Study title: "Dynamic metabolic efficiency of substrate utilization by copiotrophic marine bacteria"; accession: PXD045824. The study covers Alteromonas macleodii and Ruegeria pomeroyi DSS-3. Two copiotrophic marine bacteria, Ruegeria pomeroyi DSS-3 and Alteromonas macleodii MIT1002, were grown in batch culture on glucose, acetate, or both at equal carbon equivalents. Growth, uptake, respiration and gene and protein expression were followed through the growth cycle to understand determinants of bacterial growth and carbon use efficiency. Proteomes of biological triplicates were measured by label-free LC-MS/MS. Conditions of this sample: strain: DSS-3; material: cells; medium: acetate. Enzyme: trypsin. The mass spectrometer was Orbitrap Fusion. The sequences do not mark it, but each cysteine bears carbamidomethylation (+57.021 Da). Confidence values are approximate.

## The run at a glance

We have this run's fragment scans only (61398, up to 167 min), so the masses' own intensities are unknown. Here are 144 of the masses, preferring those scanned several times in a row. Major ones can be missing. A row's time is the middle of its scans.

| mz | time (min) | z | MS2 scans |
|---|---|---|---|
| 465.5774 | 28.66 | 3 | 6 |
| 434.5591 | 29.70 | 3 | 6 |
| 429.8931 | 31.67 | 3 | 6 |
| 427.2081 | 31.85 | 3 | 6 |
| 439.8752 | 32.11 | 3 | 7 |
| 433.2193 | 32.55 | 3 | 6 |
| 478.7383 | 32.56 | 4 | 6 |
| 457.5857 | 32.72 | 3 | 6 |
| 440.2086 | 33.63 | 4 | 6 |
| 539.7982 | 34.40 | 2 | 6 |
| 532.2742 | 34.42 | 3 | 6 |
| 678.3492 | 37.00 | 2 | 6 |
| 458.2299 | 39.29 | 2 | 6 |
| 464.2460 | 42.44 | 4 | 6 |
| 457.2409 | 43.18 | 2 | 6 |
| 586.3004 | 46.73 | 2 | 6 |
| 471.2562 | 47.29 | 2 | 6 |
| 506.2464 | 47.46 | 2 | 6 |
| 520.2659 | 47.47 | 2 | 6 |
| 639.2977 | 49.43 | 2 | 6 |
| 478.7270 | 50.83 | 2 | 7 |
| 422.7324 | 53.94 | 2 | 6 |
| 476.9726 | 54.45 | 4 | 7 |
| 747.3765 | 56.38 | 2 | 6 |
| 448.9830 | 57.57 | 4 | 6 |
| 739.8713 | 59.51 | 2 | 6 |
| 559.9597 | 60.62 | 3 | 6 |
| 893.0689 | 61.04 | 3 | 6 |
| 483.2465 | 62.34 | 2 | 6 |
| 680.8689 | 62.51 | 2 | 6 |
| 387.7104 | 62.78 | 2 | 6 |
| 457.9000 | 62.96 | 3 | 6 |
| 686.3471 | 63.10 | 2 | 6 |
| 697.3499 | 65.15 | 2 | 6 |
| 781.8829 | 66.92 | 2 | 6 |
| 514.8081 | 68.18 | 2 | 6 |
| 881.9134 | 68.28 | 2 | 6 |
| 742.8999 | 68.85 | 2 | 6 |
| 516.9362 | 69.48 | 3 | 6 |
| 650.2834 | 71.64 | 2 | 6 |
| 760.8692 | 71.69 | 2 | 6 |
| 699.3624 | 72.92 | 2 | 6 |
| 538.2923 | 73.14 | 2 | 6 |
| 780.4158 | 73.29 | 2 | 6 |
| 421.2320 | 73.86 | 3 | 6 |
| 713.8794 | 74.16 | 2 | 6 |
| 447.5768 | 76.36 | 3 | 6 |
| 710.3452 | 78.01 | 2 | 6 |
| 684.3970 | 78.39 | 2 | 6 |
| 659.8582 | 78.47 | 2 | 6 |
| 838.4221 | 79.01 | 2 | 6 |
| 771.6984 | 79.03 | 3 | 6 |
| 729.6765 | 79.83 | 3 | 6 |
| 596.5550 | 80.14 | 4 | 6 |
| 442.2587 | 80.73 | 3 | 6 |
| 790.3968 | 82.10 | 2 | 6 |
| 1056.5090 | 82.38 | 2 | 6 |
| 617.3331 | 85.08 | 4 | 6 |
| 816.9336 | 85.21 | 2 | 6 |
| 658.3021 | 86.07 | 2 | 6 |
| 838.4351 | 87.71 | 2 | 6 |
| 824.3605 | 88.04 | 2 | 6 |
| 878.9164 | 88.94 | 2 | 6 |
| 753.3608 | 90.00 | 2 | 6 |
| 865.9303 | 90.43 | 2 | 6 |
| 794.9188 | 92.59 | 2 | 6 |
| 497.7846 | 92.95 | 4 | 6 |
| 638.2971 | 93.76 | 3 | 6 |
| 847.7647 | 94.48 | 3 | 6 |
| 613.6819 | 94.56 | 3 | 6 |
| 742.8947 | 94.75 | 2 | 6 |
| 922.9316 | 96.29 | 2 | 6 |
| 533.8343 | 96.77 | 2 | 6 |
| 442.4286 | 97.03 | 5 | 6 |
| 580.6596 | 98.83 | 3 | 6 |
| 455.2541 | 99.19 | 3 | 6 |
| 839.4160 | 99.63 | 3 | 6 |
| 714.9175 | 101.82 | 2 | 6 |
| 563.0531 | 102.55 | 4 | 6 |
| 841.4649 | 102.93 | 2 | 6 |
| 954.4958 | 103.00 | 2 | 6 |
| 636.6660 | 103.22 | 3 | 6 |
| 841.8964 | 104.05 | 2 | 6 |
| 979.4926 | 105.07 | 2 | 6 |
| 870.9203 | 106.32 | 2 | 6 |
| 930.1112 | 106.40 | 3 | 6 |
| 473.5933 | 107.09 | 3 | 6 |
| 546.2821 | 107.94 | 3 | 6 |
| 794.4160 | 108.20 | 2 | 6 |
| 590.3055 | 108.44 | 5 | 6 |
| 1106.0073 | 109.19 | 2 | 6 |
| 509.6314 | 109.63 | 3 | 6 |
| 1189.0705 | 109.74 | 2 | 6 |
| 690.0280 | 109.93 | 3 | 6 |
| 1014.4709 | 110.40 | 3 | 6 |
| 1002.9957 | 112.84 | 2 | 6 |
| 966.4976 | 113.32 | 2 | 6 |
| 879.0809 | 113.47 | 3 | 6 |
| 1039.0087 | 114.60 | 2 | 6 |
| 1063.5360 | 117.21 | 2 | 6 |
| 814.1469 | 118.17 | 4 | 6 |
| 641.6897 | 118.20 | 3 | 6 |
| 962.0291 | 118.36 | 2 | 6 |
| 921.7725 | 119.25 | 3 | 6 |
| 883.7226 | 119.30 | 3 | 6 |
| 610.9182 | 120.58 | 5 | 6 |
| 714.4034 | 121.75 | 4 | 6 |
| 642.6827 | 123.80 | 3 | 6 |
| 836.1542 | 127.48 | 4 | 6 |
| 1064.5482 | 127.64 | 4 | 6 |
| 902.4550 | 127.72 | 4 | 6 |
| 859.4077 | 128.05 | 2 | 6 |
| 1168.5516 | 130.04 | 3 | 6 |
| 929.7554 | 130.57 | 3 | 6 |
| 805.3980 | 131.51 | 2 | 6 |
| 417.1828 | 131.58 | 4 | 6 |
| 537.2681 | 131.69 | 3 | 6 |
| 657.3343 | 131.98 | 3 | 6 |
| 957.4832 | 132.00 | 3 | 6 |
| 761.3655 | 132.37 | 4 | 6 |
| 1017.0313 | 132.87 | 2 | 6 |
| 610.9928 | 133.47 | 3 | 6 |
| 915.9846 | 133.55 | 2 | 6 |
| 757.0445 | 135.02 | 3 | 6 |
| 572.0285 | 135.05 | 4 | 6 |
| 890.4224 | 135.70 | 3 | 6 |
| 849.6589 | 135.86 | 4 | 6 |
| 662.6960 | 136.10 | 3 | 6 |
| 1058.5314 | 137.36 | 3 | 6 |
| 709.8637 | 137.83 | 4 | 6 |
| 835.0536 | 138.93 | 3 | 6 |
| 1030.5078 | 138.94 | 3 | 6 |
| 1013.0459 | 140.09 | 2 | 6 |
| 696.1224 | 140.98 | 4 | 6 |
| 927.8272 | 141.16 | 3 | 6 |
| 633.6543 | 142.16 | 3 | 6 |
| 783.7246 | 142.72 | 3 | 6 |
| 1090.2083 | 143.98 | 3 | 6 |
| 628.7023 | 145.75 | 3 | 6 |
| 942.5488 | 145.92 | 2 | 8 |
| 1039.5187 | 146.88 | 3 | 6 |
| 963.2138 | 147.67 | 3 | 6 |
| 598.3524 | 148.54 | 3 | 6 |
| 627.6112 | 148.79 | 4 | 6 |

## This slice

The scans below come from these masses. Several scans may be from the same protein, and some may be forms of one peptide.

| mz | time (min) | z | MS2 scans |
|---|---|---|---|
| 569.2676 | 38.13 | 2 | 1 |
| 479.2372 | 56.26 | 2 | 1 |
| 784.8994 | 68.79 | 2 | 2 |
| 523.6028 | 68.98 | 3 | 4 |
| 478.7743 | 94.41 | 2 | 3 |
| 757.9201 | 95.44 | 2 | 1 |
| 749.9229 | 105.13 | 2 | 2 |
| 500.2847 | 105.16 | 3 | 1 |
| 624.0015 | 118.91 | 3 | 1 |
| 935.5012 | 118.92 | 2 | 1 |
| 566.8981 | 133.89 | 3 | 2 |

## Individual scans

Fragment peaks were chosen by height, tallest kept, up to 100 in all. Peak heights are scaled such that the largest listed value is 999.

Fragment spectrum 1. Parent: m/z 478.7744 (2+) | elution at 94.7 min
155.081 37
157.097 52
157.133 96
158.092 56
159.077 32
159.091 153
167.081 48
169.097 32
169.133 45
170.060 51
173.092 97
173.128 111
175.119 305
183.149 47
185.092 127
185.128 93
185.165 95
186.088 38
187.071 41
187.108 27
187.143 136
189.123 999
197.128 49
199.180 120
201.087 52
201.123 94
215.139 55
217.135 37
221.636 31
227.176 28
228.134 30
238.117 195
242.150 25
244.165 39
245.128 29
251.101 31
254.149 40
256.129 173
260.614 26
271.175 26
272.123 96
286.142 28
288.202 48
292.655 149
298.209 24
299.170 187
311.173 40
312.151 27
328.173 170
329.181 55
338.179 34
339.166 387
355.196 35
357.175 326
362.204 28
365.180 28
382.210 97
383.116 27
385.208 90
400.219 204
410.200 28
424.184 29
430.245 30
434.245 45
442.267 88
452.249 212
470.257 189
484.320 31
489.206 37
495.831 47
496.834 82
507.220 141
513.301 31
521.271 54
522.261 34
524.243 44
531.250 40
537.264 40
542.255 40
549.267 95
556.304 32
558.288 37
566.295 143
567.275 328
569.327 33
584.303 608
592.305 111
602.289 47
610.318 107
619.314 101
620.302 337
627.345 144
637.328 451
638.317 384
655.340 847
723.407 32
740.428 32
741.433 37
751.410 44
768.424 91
Assignment: PSATLNAIIG
Match probability: 0.99
Source protein: Isocitrate dehydrogenase [NADP] (icd, Q5LKR6)
Peak annotations: y2 +IG (189.123); b2 +PS (185.092); b3 +A (256.129); b4 +T (357.175); b5 +L (470.257); b6 +N (584.303); b7 +A (655.340); b8 +I (768.424); b2-H2O (167.081); b3-H2O (238.117); b4-H2O (339.166); b5-H2O (452.249); b6-H2O (566.295); b6-NH3 (567.275); b7-H2O (637.328); b7-NH3 (638.317); a2 (157.097); a3 (228.134); a4 (329.181); a5 (442.267); a6 (556.304); a7 (627.345); a8 (740.428); internal AT-H2O (155.081); internal AI-CO (157.133); internal NA-CO (158.092); internal SA (159.077); internal AT (173.092); internal AI (185.128); internal NA (186.088); internal TL-CO (187.143); internal TL-H2O (197.128); internal II-CO (199.180); internal TL (215.139); internal II (227.176); internal AII (298.209); internal LNA (299.170); internal ATLN (400.219)

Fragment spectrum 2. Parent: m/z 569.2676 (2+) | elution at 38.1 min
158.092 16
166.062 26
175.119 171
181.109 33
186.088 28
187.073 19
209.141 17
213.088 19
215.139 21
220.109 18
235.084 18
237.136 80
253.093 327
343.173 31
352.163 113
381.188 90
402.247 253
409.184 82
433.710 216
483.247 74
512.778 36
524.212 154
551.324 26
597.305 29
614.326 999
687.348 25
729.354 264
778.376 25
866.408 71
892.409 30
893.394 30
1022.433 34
Assignment: GDVHDPDLNR
Match probability: 0.99
Source protein: Ribosome-binding factor A (rbfA, Q5LLT6)
Peak annotations: y1 +R (175.119); y3 +LN (402.247); y5 +PD (614.326); y6 +D (729.354); y7 +H (866.408); y7++ (433.710); y8++ +V (483.247); b4 (409.184); b5 +D (524.212); y1-NH3 (158.092); y5-NH3 (597.305); a4 (381.188); internal VH-CO (209.141); internal DP (213.088); internal VH (237.136); internal HD (253.093); internal DVH (352.163)

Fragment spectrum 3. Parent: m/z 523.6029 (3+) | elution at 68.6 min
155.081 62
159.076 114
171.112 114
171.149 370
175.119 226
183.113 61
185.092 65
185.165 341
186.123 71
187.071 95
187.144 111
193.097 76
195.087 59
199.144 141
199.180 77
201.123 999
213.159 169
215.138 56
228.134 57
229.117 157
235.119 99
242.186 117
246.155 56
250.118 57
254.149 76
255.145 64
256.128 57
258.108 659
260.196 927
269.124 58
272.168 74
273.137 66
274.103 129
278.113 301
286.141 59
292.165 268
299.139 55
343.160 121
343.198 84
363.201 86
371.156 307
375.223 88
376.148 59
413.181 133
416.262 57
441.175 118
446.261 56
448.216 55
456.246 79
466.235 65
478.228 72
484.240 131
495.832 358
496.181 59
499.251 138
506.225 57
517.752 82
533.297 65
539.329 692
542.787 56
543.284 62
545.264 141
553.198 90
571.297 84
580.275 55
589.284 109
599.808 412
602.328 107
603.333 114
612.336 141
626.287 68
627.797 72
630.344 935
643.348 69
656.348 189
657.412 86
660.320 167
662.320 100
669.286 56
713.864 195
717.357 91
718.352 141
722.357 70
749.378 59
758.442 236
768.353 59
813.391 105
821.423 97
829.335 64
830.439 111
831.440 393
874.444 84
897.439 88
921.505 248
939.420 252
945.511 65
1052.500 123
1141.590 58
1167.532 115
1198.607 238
Assignment: AADIGGYYKPSADLK
Match probability: 0.99
Source protein: Isocitrate dehydrogenase [NADP] (icd, Q5LKR6)
Peak annotations: y2 +LK (260.196); y3 +D (375.223); y4 +A (446.261); y5 +S (533.297); y6 +P (630.344); y7 +K (758.442); y8 +Y (921.505); y9++ +Y (542.787); y10 +G (1141.590); y10++ (571.297); y11 +G (1198.607); y11++ (599.808); y12++ +I (656.348); y13++ +D (713.864); y14++ +A (749.378); b3 +AAD (258.108); y2-H2O (242.186); y6-H2O (612.336); b12-NH3++ (589.284); internal IGG (228.134); internal PSA (256.128); internal SAD (274.103); internal GGY (278.113); internal DIG (286.141); internal DIGG (343.160); internal PSAD (371.156); internal GGYY (441.175); internal PSADL (484.240); y9++ iso1 (543.284)

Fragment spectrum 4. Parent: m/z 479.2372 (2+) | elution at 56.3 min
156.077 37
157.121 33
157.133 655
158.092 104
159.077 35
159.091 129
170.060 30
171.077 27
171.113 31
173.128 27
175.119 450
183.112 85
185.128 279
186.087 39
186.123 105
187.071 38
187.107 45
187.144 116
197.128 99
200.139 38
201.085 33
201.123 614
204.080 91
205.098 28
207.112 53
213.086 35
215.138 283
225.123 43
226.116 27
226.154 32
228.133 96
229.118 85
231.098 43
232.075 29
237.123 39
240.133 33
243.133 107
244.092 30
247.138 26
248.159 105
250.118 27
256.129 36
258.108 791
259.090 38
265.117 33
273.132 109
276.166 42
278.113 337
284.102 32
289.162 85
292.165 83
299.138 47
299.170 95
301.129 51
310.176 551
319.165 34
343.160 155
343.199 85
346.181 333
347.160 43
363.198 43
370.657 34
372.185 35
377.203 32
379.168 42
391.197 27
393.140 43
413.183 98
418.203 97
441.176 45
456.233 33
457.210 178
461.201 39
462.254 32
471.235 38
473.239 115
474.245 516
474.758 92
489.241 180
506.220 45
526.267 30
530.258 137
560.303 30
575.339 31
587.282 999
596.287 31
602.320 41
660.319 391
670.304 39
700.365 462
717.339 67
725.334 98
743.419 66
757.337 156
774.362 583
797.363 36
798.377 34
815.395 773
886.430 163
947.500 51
Against scan 3, this peptide measures about 611.33 Da lighter. Recurring here: that scan's b3. Moved by the same mass: that scan's y8 to 310.176 (y2 here), y10 to 530.258 (y4 here), y11 to 587.282 (y5 here).
Assignment: AADIGGYYK
Match probability: 0.99
Source protein: Isocitrate dehydrogenase [NADP] (icd, Q5LKR6)
Peak annotations: y2 +YK (310.176); y3 +Y (473.239); y4 +G (530.258); y5 +G (587.282); y6 +I (700.365); y7 +D (815.395); y8 +A (886.430); b3 +AAD (258.108); y2-H2O (292.165); internal IGG (228.133); internal GGY (278.113); internal DIGG (343.160); internal IGGY (391.197); internal GGYY (441.176)

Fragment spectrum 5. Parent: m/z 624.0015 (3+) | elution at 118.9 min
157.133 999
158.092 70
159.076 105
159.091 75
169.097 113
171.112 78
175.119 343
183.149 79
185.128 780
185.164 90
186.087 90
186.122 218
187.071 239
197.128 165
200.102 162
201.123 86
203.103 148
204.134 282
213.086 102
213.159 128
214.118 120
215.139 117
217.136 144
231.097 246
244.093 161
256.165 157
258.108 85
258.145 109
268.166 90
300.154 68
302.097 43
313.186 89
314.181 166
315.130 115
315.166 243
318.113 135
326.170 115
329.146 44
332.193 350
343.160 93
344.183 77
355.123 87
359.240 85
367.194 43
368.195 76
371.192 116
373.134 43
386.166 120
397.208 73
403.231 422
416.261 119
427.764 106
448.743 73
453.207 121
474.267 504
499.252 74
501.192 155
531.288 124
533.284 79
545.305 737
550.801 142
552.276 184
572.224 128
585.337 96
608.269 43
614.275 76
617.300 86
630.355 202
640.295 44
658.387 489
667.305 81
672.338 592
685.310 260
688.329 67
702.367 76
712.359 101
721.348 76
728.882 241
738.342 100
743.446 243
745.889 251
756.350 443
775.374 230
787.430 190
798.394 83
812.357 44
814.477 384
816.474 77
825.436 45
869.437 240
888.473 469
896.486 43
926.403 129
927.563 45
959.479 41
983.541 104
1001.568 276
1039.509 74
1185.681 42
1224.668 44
Assignment: ALADGEQAILTELAAAQGK
Match probability: 0.99
Source protein: Isocitrate dehydrogenase [NADP] (icd, Q5LKR6)
Peak annotations: y2 +GK (204.134); y3 +Q (332.193); y4 +A (403.231); y5 +A (474.267); y6 +A (545.305); y7 +L (658.387); y8 +E (787.430); y9 +T (888.473); y10 +L (1001.568); y12 +AI (1185.681); b2 +AL (185.128); b3 +A (256.165); b4 +D (371.192); b7 +GEQ (685.310); b8 +A (756.350); b9 +I (869.437); y2-H2O (186.122); y3-H2O (314.181); y3-NH3 (315.166); b7-H2O (667.305); b8-H2O (738.342); a2 (157.133); internal QG-CO (158.092); internal AD-CO (159.076); internal QG (186.087); internal AD (187.071); internal LT-H2O (197.128); internal QA (200.102); internal TE-CO (203.103); internal TE-H2O (213.086); internal AAA (214.118); internal LT (215.139); internal TE (231.097); internal ADG (244.093); internal EQ (258.108); internal LAD (300.154); internal DGE (302.097); internal QAI (313.186); internal GEQ (315.130); internal LTE-H2O (326.170); internal EQA (329.146); internal LTE (344.183); internal ADGE (373.134); internal GEQA (386.166)
Likely co-fragmented peptide: HTDVVMENLIGADMDRIPELAR/4 at m/z 624.56, with y1 (175.119); y3 (359.240); b4 (453.207); b5 (552.276); y5 (585.337); b7 (812.357); b8 (926.403)

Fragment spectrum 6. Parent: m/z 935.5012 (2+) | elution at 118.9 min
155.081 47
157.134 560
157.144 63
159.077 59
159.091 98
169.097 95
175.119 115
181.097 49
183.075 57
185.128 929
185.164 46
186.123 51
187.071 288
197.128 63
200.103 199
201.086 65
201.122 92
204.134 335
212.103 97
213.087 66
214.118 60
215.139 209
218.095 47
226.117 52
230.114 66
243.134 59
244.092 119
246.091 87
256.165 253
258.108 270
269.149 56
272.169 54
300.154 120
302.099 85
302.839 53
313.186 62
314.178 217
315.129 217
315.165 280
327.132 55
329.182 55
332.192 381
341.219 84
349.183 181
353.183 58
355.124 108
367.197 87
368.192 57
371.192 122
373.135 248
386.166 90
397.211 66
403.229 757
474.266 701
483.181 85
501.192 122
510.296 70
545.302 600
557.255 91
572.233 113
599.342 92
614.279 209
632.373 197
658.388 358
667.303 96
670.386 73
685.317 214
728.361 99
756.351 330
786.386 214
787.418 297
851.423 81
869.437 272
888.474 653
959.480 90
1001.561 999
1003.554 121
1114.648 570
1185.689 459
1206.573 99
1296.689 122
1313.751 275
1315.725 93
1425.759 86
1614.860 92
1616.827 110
The same neutral mass as scan 5, at another charge and at about the same time. Shared peaks include that scan's y3, y4, y5, y6, y7, y9, y10 and y12.
Assignment: ALADGEQAILTELAAAQGK
Match probability: 0.99
Source protein: Isocitrate dehydrogenase [NADP] (icd, Q5LKR6)
Peak annotations: y2 +GK (204.134); y3 +Q (332.192); y4 +A (403.229); y5 +A (474.266); y6 +A (545.302); y7 +L (658.388); y9 +TE (888.474); y10 +L (1001.561); y11 +I (1114.648); y12 +A (1185.689); y13 +Q (1313.751); b2 +AL (185.128); b3 +A (256.165); b4 +D (371.192); b6 +GE (557.255); b7 +Q (685.317); b8 +A (756.351); b9 +I (869.437); y2-H2O (186.123); y3-NH3 (315.165); y14-NH3 (1425.759); b4-H2O (353.183); b7-H2O (667.303); b9-H2O (851.423); a2 (157.134); a8 (728.361); internal AD-CO (159.077); internal AD (187.071); internal LT-H2O (197.128); internal QA (200.103); internal AAA (214.118); internal LT (215.139); internal EQ-CO (230.114); internal EL (243.134); internal ADG (244.092); internal EQ (258.108); internal LAD (300.154); internal DGE (302.099); internal QAI (313.186); internal GEQ (315.129); internal ADGE (373.135); internal GEQA (386.166)

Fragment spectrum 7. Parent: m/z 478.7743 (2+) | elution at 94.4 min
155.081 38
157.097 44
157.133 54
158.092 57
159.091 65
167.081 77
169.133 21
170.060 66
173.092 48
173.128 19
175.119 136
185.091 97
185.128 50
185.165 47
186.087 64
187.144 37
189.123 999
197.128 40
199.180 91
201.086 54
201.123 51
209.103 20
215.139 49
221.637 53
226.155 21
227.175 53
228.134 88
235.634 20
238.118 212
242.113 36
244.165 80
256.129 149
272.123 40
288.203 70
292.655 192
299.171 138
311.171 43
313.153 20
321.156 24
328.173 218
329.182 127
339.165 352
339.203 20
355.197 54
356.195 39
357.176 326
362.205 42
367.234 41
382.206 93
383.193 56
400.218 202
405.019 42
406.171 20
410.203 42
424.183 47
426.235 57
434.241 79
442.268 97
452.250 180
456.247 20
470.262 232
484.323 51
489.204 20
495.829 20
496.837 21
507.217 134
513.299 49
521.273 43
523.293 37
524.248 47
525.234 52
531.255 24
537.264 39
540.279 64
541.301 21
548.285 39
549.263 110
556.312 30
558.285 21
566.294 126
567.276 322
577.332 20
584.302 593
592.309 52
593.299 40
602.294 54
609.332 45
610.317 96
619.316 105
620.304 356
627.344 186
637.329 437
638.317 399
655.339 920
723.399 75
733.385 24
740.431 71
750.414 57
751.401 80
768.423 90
Same precursor as scan 1 and at about the same time. Recurring here: that scan's b2, b3, b4, b5, b6, b7, b8 and y2.
Assignment: PSATLNAIIG
Match probability: 0.99
Source protein: Isocitrate dehydrogenase [NADP] (icd, Q5LKR6)
Peak annotations: y2 +IG (189.123); b2 +PS (185.091); b3 +A (256.129); b4 +T (357.176); b5 +L (470.262); b6 +N (584.302); b7 +A (655.339); b8 +I (768.423); b2-H2O (167.081); b3-H2O (238.118); b4-H2O (339.165); b5-H2O (452.250); b6-H2O (566.294); b6-NH3 (567.276); b7-H2O (637.329); b7-NH3 (638.317); b8-H2O (750.414); b8-NH3 (751.401); a2 (157.097); a3 (228.134); a4 (329.182); a5 (442.268); a7 (627.344); a8 (740.431); internal AT-H2O (155.081); internal AI-CO (157.133); internal NA-CO (158.092); internal AT (173.092); internal AI (185.128); internal NA (186.087); internal TL-CO (187.144); internal TL-H2O (197.128); internal II-CO (199.180); internal TL (215.139); internal II (227.175); internal LNA (299.171); internal ATLN (400.218)

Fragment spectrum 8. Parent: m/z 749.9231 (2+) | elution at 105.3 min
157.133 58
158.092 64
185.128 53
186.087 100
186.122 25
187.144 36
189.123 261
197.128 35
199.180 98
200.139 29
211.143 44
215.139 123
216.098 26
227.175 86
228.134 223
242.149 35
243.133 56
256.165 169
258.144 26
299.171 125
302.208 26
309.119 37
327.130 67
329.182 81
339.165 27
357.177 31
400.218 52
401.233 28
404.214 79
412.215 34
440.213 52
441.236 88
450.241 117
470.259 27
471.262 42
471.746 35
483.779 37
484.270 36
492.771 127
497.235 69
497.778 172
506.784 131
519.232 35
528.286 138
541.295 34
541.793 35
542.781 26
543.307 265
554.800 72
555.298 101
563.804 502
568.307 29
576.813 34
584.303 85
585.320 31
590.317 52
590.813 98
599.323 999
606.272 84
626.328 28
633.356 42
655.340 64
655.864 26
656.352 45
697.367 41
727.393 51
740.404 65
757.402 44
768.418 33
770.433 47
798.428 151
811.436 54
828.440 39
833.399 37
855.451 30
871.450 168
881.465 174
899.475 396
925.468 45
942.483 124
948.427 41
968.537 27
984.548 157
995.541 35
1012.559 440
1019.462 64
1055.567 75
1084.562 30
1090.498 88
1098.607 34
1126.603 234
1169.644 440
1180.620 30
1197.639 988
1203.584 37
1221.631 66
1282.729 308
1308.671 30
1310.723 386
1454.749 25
Relative to scan 1, the neutral mass is about 542.30 Da heavier. Recurring here: that scan's y2. Moved by the same mass: that scan's b2 to 727.393 (b7 here), b3 to 798.428 (b8 here), b4 to 899.475 (b9 here), b5 to 1012.559 (b10 here), b6 to 1126.603 (b11 here).
Assignment: AAIMRPSATLNAIIG
Match probability: 0.99
Source protein: Isocitrate dehydrogenase [NADP] (icd, Q5LKR6)
Peak annotations: y2 +IG (189.123); y3 +I (302.208); b3 +AAI (256.165); b5 +MR (543.307); b7 +PS (727.393); b8 +A (798.428); b9 +T (899.475); b9++ (450.241); b10 +L (1012.559); b10++ (506.784); b11 +N (1126.603); b11++ (563.804); b12 +A (1197.639); b12++ (599.323); b13 +I (1310.723); b13++ (655.864); y5-NH3 (470.259); b9-H2O (881.465); b9-H2O++ (441.236); b10-NH3 (995.541); b10-H2O++ (497.778); b11-H2O++ (554.800); b12-NH3 (1180.620); b12-H2O++ (590.317); b12-NH3++ (590.813); a8 (770.433); a11 (1098.607); a12 (1169.644); a13 (1282.729); internal AI-CO (157.133); internal NA-CO (158.092); internal AI (185.128); internal NA (186.087); internal TL-CO (187.144); internal TL-H2O (197.128); internal II-CO (199.180); internal LN-CO (200.139); internal TL (215.139); internal II (227.175); internal LN (228.134); internal LNA (299.171); internal TLN (329.182); internal PSAT (357.177); internal ATLN (400.218); internal IMR (401.233); internal PSATLN (584.303)
Likely co-fragmented peptide: EIINTSGLNVIAADNLSDGAEK/3 at m/z 748.71, with b2 (243.133); y4 (404.214); y6 (606.272); b8 (828.440); y8 (833.399); b9 (942.483); y9 (948.427); y10 (1019.462); y11 (1090.498); y12 (1203.584)

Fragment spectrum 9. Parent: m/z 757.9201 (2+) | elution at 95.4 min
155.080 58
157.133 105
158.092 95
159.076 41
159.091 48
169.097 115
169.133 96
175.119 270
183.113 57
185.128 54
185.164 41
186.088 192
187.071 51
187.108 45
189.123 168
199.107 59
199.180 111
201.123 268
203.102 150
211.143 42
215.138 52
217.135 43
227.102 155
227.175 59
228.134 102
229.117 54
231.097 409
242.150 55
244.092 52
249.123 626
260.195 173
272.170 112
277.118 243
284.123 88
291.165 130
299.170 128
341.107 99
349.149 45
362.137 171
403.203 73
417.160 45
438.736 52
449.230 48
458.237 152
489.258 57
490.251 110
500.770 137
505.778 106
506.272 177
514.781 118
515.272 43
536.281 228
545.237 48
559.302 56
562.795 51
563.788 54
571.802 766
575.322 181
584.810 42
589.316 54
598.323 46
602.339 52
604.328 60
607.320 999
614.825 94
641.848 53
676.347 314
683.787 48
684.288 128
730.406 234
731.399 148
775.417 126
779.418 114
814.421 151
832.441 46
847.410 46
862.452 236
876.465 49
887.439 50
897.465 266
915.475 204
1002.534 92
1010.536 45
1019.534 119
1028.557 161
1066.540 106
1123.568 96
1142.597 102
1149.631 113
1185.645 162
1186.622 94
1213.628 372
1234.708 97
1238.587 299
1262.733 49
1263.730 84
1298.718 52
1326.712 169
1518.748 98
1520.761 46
Compared with scan 8, this peptide measures about 15.99 Da heavier. Shared peaks include scan 8's y2. Moved by the same mass, divided by the ion's charge: scan 8's b5 to 559.302, b8 to 814.421, b9 to 915.475, b9++ to 458.237, b10 to 1028.557.
Assignment: AAIM[Oxidation]RPSATLNAIIG
Match probability: 0.99
Source protein: Isocitrate dehydrogenase [NADP] (icd, Q5LKR6)
Peak annotations: y2 +IG (189.123); b4 (403.203); b5 +R (559.302); b8 +PSA (814.421); b9 +T (915.475); b9++ (458.237); b10 +L (1028.557); b10++ (514.781); b11 +N (1142.597); b11++ (571.802); b12 +A (1213.628); b12++ (607.320); b13 +I (1326.712); b9-H2O (897.465); b9-H2O++ (449.230); b10-H2O (1010.536); b10-H2O++ (505.778); b10-NH3++ (506.272); b11-H2O++ (562.795); b12-CH4SO (1149.631); b12-H2O++ (598.323); a12 (1185.645); a13 (1298.718); internal LNA (299.170)

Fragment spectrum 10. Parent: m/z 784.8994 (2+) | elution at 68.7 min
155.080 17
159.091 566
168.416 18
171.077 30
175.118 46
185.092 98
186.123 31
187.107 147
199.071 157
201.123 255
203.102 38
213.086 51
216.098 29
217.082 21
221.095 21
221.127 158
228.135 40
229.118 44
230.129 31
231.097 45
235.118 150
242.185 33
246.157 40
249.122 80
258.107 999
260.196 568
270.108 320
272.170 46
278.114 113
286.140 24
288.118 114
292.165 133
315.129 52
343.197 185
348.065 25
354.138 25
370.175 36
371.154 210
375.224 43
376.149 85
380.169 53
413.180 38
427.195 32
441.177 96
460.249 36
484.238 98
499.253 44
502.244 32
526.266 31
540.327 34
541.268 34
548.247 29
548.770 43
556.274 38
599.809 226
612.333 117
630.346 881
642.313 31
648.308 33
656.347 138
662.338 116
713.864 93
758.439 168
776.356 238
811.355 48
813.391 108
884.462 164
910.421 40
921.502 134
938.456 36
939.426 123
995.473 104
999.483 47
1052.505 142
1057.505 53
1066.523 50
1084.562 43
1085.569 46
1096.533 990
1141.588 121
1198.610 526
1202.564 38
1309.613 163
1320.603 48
The same neutral mass as scan 3, in a different charge state and at about the same time. Recurring here: scan 3's y6, y7, y8, y10, y11, y11++, y12++ and y13++.
Assignment: AADIGGYYKPSADLK
Match probability: 0.99
Source protein: Isocitrate dehydrogenase [NADP] (icd, Q5LKR6)
Peak annotations: y2 +LK (260.196); y3 +D (375.224); y6 +PSA (630.346); y7 +K (758.439); y8 +Y (921.502); y9 +Y (1084.562); y10 +G (1141.588); y11 +G (1198.610); y11++ (599.809); y12++ +I (656.347); y13++ +D (713.864); b3 +AAD (258.107); b8 (811.355); b13 (1309.613); y2-H2O (242.185); y6-H2O (612.333); internal IGG (228.135); internal GGY (278.114); internal DIG (286.140); internal PSAD (371.154); internal GGYY (441.177); internal PSADL (484.238); y9 iso1 (1085.569)
Likely co-fragmented peptide: DTAWPDATRPGQSPA/2 at m/z 785.37, with y2 (187.107); b2 (217.082); b3 (288.118); y6 (556.274); y9 (884.462); y10 (999.483); y11 (1096.533)

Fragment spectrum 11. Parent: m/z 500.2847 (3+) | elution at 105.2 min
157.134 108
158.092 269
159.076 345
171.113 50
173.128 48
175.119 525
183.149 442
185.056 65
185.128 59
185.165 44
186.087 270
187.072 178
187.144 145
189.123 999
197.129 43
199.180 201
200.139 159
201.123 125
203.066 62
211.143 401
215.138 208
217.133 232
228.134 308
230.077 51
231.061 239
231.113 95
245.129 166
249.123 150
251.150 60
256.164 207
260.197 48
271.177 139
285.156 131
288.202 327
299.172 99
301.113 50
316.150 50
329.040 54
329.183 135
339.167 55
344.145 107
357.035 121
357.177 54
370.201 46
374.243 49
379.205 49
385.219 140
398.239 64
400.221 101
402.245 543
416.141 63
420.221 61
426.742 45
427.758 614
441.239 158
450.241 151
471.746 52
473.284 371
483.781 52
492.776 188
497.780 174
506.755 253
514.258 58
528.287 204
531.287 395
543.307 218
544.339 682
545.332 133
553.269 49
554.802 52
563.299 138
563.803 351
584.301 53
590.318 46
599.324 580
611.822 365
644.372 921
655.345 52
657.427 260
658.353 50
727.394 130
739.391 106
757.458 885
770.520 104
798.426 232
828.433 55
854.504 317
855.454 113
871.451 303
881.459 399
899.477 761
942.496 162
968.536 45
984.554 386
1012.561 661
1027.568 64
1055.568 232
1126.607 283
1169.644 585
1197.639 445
The same neutral mass as scan 8, at another charge and at about the same time. Shared peaks include that scan's b9, b9++, b10, b11, b11++, b12, b12++ and y2.
Assignment: AAIMRPSATLNAIIG
Match probability: 0.99
Source protein: Isocitrate dehydrogenase [NADP] (icd, Q5LKR6)
Peak annotations: y2 +IG (189.123); b3 +AAI (256.164); b5 +MR (543.307); b7 +PS (727.394); b8 +A (798.426); b9 +T (899.477); b9++ (450.241); b10 +L (1012.561); b11 +N (1126.607); b11++ (563.803); b12 +A (1197.639); b12++ (599.324); y2-H2O (171.113); b9-H2O (881.459); b9-H2O++ (441.239); b10-H2O++ (497.780); b11-H2O++ (554.802); b12-H2O++ (590.318); a12 (1169.644); internal LNA (299.172); internal TLN (329.183); internal PSAT (357.177); internal ATLN (400.221); internal PSATLN (584.301)

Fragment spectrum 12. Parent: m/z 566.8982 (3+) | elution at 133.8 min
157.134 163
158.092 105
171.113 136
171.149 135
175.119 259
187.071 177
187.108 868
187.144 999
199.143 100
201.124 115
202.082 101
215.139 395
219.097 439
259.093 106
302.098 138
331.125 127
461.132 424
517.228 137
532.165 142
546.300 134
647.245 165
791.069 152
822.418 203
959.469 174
Assignment: no confident match

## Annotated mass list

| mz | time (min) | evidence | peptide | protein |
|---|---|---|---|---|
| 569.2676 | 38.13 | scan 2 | GDVHDPDLNR | rbfA |
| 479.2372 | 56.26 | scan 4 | AADIGGYYK | icd |
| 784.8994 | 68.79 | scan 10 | AADIGGYYKPSADLK | icd |
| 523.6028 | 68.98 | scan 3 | AADIGGYYKPSADLK | icd |
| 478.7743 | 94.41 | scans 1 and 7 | PSATLNAIIG | icd |
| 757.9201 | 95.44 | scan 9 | AAIM[Oxidation]RPSATLNAIIG | icd |
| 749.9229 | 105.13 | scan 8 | AAIMRPSATLNAIIG | icd |
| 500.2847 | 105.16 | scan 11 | AAIMRPSATLNAIIG | icd |
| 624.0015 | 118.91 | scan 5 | ALADGEQAILTELAAAQGK | icd |
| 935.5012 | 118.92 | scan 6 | ALADGEQAILTELAAAQGK | icd |
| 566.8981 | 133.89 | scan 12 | unknown | - |

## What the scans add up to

- Scans 1, 3, 4, 5, 6, 7, 8, 9, 10 and 11: 5 peptides of Isocitrate dehydrogenase [NADP] (icd, Q5LKR6). These scans cover residues 689-737 of its 737 residues.